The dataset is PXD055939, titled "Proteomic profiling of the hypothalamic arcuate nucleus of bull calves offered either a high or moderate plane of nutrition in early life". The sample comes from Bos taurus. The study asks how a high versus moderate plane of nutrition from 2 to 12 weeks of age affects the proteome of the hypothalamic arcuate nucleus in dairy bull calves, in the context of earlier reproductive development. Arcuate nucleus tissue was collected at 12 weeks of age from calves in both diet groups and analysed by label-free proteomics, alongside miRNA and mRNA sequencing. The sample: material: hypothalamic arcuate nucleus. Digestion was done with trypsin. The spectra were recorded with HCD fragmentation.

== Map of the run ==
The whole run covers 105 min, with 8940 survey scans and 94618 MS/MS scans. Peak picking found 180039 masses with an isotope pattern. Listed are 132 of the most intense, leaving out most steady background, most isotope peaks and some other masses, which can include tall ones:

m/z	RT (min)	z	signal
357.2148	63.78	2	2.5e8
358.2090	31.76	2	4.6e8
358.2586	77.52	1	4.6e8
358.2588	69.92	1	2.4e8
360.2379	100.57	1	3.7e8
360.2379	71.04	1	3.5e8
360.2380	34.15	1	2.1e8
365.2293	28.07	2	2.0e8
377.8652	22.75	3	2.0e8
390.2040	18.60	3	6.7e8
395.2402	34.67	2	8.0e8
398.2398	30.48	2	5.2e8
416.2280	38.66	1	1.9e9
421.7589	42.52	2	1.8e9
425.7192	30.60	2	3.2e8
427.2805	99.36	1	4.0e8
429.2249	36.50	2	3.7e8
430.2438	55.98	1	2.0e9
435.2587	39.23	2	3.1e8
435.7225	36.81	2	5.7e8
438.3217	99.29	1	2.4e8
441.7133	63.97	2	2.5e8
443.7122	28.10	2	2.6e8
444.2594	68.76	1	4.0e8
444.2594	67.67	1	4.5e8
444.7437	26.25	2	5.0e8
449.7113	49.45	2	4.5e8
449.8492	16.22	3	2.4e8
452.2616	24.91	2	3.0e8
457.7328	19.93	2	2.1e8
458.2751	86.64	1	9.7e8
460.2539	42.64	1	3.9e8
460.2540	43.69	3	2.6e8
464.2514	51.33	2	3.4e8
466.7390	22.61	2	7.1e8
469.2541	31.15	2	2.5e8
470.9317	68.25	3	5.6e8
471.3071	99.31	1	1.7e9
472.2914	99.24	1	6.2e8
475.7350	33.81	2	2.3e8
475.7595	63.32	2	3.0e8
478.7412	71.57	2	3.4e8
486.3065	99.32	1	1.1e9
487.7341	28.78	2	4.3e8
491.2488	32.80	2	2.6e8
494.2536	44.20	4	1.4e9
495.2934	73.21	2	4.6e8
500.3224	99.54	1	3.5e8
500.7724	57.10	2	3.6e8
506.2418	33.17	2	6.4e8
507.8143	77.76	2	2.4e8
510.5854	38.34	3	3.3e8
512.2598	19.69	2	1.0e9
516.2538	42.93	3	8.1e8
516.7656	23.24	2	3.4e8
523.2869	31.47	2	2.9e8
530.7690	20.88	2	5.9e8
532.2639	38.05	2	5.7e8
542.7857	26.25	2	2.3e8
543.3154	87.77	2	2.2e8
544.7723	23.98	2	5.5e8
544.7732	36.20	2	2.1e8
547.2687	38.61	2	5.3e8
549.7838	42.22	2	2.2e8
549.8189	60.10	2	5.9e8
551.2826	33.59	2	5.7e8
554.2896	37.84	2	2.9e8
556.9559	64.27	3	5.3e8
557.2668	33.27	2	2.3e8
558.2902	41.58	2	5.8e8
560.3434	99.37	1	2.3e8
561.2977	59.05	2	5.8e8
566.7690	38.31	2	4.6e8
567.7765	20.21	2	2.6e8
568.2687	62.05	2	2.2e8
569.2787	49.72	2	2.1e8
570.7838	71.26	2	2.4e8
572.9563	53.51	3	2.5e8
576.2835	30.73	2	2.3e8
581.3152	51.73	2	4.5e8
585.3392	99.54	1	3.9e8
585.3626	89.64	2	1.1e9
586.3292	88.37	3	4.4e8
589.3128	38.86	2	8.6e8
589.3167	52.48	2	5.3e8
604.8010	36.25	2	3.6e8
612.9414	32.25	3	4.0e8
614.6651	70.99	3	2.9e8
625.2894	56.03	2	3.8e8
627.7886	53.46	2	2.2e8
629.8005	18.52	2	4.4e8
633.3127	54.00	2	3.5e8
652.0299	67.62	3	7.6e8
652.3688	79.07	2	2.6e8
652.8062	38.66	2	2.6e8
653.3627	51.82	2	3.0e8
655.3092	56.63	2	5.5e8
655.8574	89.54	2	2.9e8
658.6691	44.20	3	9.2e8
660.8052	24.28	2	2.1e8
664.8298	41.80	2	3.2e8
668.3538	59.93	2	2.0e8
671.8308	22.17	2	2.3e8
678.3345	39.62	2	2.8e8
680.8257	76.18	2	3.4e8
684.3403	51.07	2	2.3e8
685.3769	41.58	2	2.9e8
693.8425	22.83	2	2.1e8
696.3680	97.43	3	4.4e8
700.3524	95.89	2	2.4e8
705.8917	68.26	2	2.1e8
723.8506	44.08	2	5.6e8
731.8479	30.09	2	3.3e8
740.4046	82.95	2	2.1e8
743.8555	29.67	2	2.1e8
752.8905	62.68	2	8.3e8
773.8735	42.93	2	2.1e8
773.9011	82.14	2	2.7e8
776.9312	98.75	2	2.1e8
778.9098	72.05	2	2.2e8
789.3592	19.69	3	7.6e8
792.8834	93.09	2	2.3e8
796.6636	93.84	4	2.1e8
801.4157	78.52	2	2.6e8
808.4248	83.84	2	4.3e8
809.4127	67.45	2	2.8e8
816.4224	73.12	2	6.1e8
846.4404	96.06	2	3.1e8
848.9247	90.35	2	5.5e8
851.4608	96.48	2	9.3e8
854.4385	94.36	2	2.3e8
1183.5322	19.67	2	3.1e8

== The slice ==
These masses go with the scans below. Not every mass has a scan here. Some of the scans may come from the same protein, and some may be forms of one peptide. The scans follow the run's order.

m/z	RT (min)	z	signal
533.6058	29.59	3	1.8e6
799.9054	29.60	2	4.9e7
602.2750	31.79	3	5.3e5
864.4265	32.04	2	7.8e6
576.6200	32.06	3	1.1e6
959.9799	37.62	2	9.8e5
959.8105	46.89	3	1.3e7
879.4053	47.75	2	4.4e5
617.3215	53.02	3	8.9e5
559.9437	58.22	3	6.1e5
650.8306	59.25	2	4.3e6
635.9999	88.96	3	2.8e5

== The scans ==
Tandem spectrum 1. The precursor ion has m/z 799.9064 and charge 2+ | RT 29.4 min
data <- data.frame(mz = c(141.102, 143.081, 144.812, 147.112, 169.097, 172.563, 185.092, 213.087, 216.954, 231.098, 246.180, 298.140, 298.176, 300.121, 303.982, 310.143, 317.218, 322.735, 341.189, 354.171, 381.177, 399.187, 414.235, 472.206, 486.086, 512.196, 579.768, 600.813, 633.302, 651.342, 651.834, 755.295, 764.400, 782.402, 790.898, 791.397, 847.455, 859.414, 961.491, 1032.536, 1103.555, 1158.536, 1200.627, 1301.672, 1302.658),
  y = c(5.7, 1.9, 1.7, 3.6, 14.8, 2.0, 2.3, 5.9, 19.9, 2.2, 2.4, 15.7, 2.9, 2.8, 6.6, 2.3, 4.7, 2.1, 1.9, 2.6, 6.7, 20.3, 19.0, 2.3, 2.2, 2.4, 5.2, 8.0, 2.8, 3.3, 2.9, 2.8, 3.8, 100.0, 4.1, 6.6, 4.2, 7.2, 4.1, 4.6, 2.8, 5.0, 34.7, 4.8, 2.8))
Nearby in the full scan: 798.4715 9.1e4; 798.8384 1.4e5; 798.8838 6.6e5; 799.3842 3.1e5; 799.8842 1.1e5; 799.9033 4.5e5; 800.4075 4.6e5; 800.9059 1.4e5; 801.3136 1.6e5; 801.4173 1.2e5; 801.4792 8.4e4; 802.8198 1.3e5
Ions assigned:
m/z 147.112: y1
m/z 246.180: y2
m/z 317.218: y3
m/z 847.455: y8
m/z 961.491: y9
m/z 1032.536: y10
m/z 1103.555: y11
m/z 1200.627: y12
m/z 600.813: y12 2+
m/z 1301.672: y13
m/z 651.342: y13 2+
m/z 169.097: b2
m/z 298.140: b3
m/z 399.187: b4
m/z 381.177: b4-H2O
m/z 141.102: a2
m/z 790.898: precursor-H2O 2+
m/z 791.397: precursor-NH3 2+
m/z 143.081: int AA
m/z 213.087: int ET-H2O
m/z 231.098: int ET
ID: PAETPAANSDQTVAVK
Assignment confidence: near certain
Other contenders: n/a
Source protein: Brain acid soluble protein 1 (BASP1, P80724)

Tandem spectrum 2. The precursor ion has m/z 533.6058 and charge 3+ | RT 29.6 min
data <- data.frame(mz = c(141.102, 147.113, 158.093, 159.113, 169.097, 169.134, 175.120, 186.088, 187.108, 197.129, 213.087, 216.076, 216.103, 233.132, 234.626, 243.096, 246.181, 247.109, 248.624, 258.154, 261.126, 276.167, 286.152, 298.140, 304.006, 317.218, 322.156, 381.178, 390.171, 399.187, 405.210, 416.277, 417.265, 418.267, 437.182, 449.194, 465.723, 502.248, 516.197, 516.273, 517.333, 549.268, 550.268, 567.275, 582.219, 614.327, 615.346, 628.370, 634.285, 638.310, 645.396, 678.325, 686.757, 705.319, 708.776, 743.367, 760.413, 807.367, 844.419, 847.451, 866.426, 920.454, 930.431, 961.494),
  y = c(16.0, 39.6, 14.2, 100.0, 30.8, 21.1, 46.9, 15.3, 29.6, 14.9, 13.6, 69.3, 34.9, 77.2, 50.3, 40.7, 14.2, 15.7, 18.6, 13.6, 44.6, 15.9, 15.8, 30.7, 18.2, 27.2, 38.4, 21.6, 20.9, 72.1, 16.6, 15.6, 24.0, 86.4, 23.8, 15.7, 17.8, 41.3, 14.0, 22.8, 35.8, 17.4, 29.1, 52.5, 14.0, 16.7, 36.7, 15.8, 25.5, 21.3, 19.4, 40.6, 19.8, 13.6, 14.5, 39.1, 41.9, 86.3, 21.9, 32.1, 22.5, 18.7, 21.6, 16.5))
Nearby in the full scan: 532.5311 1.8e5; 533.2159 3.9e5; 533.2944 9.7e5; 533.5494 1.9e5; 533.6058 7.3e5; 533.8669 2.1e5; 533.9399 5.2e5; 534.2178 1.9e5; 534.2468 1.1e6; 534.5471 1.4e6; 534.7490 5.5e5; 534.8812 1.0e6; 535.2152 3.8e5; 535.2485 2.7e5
The same neutral mass as scan 1, at another charge and at about the same time. Recurring here: scan 1's b2, b3, b4, y1, y2, y3, y8 and y9.
Ions assigned:
m/z 147.113: y1
m/z 246.181: y2
m/z 317.218: y3
m/z 159.113: y3 2+
m/z 517.333: y5
m/z 645.396: y6
m/z 760.413: y7
m/z 847.451: y8
m/z 961.494: y9
m/z 169.097: b2
m/z 298.140: b3
m/z 399.187: b4
m/z 567.275: b6
m/z 638.310: b7
m/z 628.370: y6-NH3
m/z 381.178: b4-H2O
m/z 549.268: b6-H2O
m/z 141.102: a2
ID: PAETPAANSDQTVAVK
Assignment confidence: near certain
Other contenders: n/a
Source protein: Brain acid soluble protein 1 (BASP1, P80724)

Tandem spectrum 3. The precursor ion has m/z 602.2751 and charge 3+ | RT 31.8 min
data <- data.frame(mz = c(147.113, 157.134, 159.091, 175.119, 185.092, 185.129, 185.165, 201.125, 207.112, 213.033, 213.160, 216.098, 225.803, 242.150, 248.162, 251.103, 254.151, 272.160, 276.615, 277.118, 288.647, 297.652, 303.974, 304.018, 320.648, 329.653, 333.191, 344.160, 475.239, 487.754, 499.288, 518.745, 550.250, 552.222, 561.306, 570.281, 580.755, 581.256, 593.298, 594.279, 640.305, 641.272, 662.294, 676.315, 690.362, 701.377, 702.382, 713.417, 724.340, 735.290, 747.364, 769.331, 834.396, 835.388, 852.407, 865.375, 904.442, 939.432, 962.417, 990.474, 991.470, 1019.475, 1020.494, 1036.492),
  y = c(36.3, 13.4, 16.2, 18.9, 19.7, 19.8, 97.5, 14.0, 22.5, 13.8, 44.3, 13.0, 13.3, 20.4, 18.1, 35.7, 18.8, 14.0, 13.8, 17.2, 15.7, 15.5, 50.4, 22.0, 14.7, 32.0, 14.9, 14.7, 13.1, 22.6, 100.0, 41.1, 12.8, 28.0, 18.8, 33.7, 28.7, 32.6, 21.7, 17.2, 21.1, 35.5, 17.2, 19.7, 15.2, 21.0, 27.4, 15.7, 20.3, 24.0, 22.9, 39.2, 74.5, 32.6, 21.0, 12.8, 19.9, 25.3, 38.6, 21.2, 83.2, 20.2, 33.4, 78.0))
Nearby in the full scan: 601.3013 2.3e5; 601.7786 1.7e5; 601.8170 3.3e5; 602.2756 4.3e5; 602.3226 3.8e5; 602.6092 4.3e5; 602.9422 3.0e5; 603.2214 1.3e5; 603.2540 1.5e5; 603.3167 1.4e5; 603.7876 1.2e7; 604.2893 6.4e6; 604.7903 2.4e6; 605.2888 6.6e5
Ions assigned:
m/z 147.113: y1
m/z 333.191: y2
m/z 724.340: y5
m/z 852.407: y6
m/z 939.432: y7
m/z 1036.492: y8
m/z 518.745: y8 2+
m/z 641.272: b6
m/z 769.331: b7
m/z 835.388: y6-NH3
m/z 1019.475: y8-NH3
m/z 552.222: b5-H2O
m/z 276.615: b5-H2O 2+
m/z 201.125: a2
m/z 159.091: W immonium
ID: EVHGM(ox)AQPSQNNYWK
Assignment confidence: near certain
Other contenders: n/a
Source protein: Stromal cell-derived factor 2 (SDF2, Q3SZ45)

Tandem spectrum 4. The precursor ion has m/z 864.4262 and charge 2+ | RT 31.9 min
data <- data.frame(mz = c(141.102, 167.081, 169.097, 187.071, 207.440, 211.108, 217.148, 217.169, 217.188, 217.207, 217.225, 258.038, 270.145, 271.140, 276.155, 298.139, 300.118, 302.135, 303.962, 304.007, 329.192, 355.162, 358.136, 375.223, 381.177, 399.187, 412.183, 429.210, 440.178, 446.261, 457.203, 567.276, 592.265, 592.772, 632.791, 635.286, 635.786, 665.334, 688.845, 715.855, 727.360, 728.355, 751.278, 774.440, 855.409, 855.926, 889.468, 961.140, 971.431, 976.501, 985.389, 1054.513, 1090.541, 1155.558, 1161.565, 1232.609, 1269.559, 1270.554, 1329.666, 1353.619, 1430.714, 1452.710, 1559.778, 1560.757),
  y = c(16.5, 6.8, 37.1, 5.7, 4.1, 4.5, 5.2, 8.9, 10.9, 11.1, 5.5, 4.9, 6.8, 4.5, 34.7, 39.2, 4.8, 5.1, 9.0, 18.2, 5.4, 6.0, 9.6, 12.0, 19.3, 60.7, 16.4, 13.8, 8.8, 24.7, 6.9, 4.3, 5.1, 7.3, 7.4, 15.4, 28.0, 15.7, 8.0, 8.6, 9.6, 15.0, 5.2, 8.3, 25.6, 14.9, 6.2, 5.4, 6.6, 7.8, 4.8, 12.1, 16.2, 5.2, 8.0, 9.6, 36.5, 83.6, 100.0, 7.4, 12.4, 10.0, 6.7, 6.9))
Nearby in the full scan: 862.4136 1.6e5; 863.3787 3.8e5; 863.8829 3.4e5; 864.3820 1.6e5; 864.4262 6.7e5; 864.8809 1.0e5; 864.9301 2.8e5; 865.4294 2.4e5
Compared with scan 1, the neutral mass is about 129.04 Da heavier. The peaks in common include that scan's b2, b3 and b4. Shifted by that mass: scan 1's y1 to 276.155 (y2 here), y2 to 375.223 (y3 here), y3 to 446.261 (y4 here), y8 to 976.501 (y9 here), y9 to 1090.541 (y10 here).
Ions assigned:
m/z 276.155: y2
m/z 375.223: y3
m/z 446.261: y4
m/z 774.440: y7
m/z 889.468: y8
m/z 976.501: y9
m/z 1090.541: y10
m/z 1161.565: y11
m/z 1232.609: y12
m/z 1329.666: y13
m/z 665.334: y13 2+
m/z 1430.714: y14
m/z 715.855: y14 2+
m/z 1559.778: y15
m/z 169.097: b2
m/z 298.139: b3
m/z 399.187: b4
m/z 567.276: b6
m/z 1353.619: b14
m/z 1452.710: b15
m/z 381.177: b4-H2O
m/z 141.102: a2
m/z 270.145: a3
m/z 855.409: precursor-H2O 2+
m/z 855.926: precursor-NH3 2+
m/z 302.135: int AET
ID: PAETPAANSDQTVAVKE
Assignment confidence: near certain
Other contenders: n/a
Source protein: Brain acid soluble protein 1 (BASP1, P80724)

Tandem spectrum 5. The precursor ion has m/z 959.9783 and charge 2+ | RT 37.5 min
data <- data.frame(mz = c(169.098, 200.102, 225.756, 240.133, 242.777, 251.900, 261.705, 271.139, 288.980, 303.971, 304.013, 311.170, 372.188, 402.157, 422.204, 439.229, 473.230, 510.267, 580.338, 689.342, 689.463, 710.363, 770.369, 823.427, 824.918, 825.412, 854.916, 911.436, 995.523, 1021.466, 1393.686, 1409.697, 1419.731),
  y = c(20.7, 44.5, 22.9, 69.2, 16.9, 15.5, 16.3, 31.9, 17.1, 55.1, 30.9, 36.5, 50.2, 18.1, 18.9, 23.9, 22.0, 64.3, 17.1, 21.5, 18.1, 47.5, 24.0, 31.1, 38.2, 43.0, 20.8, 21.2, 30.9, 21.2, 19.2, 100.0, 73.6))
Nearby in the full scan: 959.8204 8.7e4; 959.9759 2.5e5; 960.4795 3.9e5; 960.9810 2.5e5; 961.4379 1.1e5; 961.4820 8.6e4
Ions assigned:
m/z 372.188: y4
m/z 473.230: y5
m/z 770.369: y8
m/z 1409.697: y14
m/z 824.918: y17 2+
m/z 200.102: b2
m/z 271.139: b3
m/z 439.229: b5
m/z 510.267: b6
m/z 422.204: b5-NH3
m/z 240.133: int APA
m/z 311.170: int APAA
ID: AQAPAAPADEVKPAETPAAN
Assignment confidence: very likely
Other contenders: n/a
Source protein: Brain acid soluble protein 1 (BASP1, P80724)

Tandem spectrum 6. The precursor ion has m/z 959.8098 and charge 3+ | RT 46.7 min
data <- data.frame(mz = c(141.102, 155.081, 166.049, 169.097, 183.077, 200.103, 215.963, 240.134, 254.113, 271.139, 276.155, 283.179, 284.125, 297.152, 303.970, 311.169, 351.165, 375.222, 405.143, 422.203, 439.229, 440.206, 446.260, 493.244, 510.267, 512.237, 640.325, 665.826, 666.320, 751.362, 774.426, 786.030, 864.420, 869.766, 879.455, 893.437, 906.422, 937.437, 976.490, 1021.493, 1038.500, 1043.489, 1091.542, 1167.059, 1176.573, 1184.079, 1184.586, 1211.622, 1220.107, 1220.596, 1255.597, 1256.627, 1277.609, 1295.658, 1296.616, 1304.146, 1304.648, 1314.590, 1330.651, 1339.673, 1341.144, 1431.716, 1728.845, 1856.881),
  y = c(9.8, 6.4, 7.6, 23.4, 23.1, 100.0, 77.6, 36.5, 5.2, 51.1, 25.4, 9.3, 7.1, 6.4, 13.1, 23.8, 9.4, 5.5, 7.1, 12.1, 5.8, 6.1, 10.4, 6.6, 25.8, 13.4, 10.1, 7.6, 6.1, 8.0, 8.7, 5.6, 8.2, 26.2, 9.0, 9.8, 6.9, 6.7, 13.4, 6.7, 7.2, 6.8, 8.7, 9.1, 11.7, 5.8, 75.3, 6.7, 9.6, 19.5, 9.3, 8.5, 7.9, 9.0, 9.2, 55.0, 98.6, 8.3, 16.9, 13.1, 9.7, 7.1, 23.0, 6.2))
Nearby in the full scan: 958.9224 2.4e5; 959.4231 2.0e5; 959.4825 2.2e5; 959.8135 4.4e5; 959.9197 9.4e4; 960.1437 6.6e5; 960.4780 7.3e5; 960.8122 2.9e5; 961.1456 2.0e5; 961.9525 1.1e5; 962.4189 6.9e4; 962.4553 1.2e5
Relative to scan 5, the neutral mass is about 958.47 Da heavier. The peaks in common include scan 5's b2, b3, b5 and b6. Shifted by that mass, divided by the ion's charge: that scan's y4 to 1330.651 (y13 here), y5 to 1431.716 (y14 here), y8 to 1728.845 (y17 here), y17 2+ to 1304.146 (y26 2+ here).
Ions assigned:
m/z 276.155: y2
m/z 375.222: y3
m/z 446.260: y4
m/z 774.426: y7
m/z 976.490: y9
m/z 1330.651: y13
m/z 665.826: y13 2+
m/z 1431.716: y14
m/z 1728.845: y17
m/z 1184.586: y23 2+
m/z 1220.107: y24 2+
m/z 1255.597: y25 2+
m/z 1304.146: y26 2+
m/z 869.766: y26 3+
m/z 1339.673: y27 2+
m/z 893.437: y27 3+
m/z 200.103: b2
m/z 271.139: b3
m/z 439.229: b5
m/z 510.267: b6
m/z 1021.493: b11
m/z 1167.059: b24 2+
m/z 183.077: b2-NH3
m/z 254.113: b3-NH3
m/z 351.165: b4-NH3
m/z 422.203: b5-NH3
m/z 493.244: b6-NH3
m/z 1043.489: b22-H2O 2+
m/z 141.102: int AP-CO
m/z 169.097: int AP
m/z 240.134: int APA
m/z 284.125: int PAD
m/z 311.169: int APAA
m/z 512.237: int PADEV
m/z 640.325: int PADEVK
m/z 1304.648: y26 2+ M+1
ID: AQAPAAPADEVKPAETPAAN(deam)SDQTVAVKE
Assignment confidence: very likely
Other contenders: n/a
Source protein: Brain acid soluble protein 1 (BASP1, P80724)

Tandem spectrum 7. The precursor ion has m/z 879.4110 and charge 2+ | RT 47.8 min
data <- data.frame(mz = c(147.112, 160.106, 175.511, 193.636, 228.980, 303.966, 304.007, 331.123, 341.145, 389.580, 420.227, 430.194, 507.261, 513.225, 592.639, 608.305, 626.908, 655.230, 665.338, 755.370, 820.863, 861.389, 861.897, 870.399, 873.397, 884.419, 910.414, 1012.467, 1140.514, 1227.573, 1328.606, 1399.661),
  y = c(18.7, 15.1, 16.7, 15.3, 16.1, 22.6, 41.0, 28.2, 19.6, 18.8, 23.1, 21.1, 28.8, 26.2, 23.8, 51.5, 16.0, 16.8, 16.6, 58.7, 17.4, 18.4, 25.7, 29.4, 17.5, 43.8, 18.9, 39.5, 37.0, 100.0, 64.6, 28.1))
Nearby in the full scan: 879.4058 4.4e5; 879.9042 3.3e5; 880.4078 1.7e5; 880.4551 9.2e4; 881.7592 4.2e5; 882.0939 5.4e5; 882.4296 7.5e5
Ions assigned:
m/z 147.112: y1
m/z 420.227: y3
m/z 507.261: y4
m/z 608.305: y5
m/z 755.370: y6
m/z 884.419: y7
m/z 1012.467: y8
m/z 1140.514: y9
m/z 1227.573: y10
m/z 1328.606: y11
m/z 1399.661: y12
m/z 430.194: b5
m/z 820.863: y15-H2O 2+
m/z 341.145: b4-H2O
m/z 513.225: b6-H2O
m/z 870.399: precursor-H2O 2+
m/z 331.123: int GSDA
ID: VGSDATSQQEFTSC(cam)LK
Assignment confidence: very likely
Other contenders: n/a
Source protein: Peroxisomal biogenesis factor 19 (PEX19, Q3SZD1)

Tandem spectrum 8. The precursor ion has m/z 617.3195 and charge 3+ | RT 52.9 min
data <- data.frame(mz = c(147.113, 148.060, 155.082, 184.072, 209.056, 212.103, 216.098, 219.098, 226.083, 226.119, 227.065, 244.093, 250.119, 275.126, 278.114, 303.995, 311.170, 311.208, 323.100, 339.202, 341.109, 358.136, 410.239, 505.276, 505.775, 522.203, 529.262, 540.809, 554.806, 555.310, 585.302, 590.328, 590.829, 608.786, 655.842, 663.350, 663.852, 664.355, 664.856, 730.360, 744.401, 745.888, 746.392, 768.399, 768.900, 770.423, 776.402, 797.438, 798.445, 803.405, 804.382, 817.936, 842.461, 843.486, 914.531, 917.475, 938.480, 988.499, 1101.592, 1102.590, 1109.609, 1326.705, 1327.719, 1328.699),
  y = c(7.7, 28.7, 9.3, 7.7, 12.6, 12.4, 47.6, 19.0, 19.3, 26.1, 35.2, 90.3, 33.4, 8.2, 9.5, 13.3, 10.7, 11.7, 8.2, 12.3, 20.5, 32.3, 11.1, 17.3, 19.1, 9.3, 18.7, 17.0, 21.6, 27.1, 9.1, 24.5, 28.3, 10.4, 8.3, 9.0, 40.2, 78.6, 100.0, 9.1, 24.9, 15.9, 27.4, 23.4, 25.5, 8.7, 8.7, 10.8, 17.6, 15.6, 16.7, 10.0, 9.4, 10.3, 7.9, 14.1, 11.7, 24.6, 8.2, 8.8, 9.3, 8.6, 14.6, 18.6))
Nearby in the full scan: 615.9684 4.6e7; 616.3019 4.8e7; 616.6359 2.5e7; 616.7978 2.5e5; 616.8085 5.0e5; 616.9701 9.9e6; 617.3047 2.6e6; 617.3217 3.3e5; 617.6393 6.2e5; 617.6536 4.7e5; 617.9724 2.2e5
Ions assigned:
m/z 744.401: y8
m/z 938.480: y10
m/z 768.399: y17 2+
m/z 817.936: y18 2+
m/z 216.098: b2
m/z 768.900: y17 2+ M+1
ID: TNVN(deam)GGAIALGHPLAGSGSR
Assignment confidence: toss-up
Other contenders: n/a
Source protein: 3-ketoacyl-CoA thiolase, mitochondrial (ACAA2, Q3T0R7), if the peptide is right

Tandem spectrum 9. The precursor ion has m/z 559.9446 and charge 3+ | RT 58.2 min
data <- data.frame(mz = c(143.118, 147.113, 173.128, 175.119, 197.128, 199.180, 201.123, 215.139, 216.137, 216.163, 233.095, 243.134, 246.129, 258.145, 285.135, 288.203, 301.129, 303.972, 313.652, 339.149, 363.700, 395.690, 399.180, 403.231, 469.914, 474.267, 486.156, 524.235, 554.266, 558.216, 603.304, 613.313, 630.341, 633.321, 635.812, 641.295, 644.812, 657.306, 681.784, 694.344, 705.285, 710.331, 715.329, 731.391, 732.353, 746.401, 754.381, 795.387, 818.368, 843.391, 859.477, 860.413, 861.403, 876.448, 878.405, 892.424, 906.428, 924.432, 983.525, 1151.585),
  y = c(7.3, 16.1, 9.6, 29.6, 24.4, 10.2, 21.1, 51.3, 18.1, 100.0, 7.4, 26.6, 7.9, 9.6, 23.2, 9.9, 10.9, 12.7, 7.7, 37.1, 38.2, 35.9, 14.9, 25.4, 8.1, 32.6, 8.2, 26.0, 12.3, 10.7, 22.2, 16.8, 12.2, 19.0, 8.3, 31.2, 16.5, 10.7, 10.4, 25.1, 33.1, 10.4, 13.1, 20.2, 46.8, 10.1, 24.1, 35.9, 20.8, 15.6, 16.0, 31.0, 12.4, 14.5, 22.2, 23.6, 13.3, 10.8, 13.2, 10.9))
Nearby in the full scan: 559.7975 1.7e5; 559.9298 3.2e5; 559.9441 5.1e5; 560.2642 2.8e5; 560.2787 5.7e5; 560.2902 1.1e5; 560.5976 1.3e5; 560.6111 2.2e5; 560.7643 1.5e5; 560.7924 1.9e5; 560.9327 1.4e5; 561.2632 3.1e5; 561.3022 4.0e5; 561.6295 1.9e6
Ions assigned:
m/z 147.113: y1
m/z 524.235: y4
m/z 694.344: y6
m/z 795.387: y7
m/z 924.432: y8
m/z 644.812: y11 2+
m/z 243.134: b2
m/z 641.295: b5
m/z 754.381: b6
m/z 258.145: y2-H2O
m/z 630.341: y6-CH4SO
m/z 731.391: y7-CH4SO
m/z 906.428: y8-H2O
m/z 635.812: y11-H2O 2+
m/z 215.139: a2
m/z 554.266: precursor-NH3 3+
m/z 399.180: int FHN
ID: LEFHNIETGIM(ox)TEK
Assignment confidence: near certain
Other contenders: n/a
Source protein: Neurexin 3 (NRXN3, A0ABI0NJR5)

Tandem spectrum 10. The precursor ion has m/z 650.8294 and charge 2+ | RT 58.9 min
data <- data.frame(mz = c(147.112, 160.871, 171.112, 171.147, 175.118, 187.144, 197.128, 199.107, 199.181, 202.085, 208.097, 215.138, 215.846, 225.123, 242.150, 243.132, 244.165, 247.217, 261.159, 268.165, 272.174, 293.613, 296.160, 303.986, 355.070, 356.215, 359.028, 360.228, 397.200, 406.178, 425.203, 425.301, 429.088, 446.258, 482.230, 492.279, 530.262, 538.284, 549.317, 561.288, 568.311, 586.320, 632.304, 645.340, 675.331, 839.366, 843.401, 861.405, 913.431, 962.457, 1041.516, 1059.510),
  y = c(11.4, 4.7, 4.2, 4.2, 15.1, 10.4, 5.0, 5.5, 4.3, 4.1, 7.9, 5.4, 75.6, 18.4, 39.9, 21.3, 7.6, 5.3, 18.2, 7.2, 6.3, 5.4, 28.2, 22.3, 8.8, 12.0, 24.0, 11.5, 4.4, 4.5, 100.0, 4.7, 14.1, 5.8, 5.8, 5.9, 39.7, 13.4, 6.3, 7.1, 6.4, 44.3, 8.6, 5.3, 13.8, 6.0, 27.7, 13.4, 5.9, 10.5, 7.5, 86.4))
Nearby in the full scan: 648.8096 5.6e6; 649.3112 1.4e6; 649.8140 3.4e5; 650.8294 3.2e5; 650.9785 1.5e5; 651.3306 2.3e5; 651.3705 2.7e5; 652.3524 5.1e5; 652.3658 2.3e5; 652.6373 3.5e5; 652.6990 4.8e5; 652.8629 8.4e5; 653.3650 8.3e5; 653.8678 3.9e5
Ions assigned:
m/z 147.112: y1
m/z 446.258: y4
m/z 561.288: y5
m/z 675.331: y6
m/z 861.405: y7
m/z 962.457: y8
m/z 1059.510: y9
m/z 530.262: y9 2+
m/z 242.150: b2
m/z 843.401: y7-H2O
m/z 225.123: b2-NH3
ID: LQPTWNDLADK
Assignment confidence: near certain
Other contenders: n/a
Source protein: Thioredoxin domain-containing protein 5 (TXNDC5, A0A3Q1LUG9)

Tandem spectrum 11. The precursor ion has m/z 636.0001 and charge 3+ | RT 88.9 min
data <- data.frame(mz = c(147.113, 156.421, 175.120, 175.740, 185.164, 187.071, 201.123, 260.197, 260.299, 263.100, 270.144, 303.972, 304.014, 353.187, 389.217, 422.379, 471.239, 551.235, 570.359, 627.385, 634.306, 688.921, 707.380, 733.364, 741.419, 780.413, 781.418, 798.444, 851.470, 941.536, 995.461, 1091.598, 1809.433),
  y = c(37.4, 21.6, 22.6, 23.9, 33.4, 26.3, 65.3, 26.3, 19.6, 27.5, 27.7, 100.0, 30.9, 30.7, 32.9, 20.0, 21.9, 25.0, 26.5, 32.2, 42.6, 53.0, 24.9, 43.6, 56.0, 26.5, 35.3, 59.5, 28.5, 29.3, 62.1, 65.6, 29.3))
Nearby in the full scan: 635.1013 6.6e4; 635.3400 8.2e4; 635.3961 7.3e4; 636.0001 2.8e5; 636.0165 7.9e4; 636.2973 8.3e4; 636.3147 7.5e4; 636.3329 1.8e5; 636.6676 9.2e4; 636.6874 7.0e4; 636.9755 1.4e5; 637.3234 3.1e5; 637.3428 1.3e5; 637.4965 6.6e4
Ions assigned:
m/z 147.113: y1
m/z 260.197: y2
m/z 570.359: y5
m/z 627.385: y6
m/z 741.419: y7
m/z 798.444: y8
m/z 471.239: b4
m/z 634.306: b5
m/z 733.364: b6
m/z 995.461: b8
m/z 781.418: y8-NH3
ID: GYIHYVFDLGNGPNVIK
Assignment confidence: near certain
Other contenders: n/a
Source protein: Neurexin 3 (NRXN3, A0ABI0NJR5)

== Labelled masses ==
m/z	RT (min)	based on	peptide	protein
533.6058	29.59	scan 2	PAETPAANSDQTVAVK	BASP1
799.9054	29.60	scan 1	PAETPAANSDQTVAVK	BASP1
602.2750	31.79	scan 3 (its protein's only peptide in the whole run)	EVHGM(ox)AQPSQNNYWK	SDF2 (rests on one peptide)
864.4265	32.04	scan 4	PAETPAANSDQTVAVKE	BASP1
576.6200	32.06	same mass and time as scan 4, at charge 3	PAETPAANSDQTVAVKE	BASP1
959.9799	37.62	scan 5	AQAPAAPADEVKPAETPAAN	BASP1
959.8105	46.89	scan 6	AQAPAAPADEVKPAETPAAN(deam)SDQTVAVKE	BASP1
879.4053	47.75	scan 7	VGSDATSQQEFTSC(cam)LK	PEX19
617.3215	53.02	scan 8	TNVN(deam)GGAIALGHPLAGSGSR (only a guess)	ACAA2, if the peptide is right
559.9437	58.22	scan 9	LEFHNIETGIM(ox)TEK	NRXN3
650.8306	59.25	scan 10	LQPTWNDLADK	TXNDC5
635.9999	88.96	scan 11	GYIHYVFDLGNGPNVIK	NRXN3

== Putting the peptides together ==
- Scans 1, 2, 4, 5 and 6: 4 peptides of Brain acid soluble protein 1 (BASP1, P80724). These scans cover residues 199-227 of its 227 residues.
- Scans 9 and 11: 2 peptides of Neurexin 3 (NRXN3, A0ABI0NJR5). These scans cover residues 808-821 and 926-942 of its 1571 residues.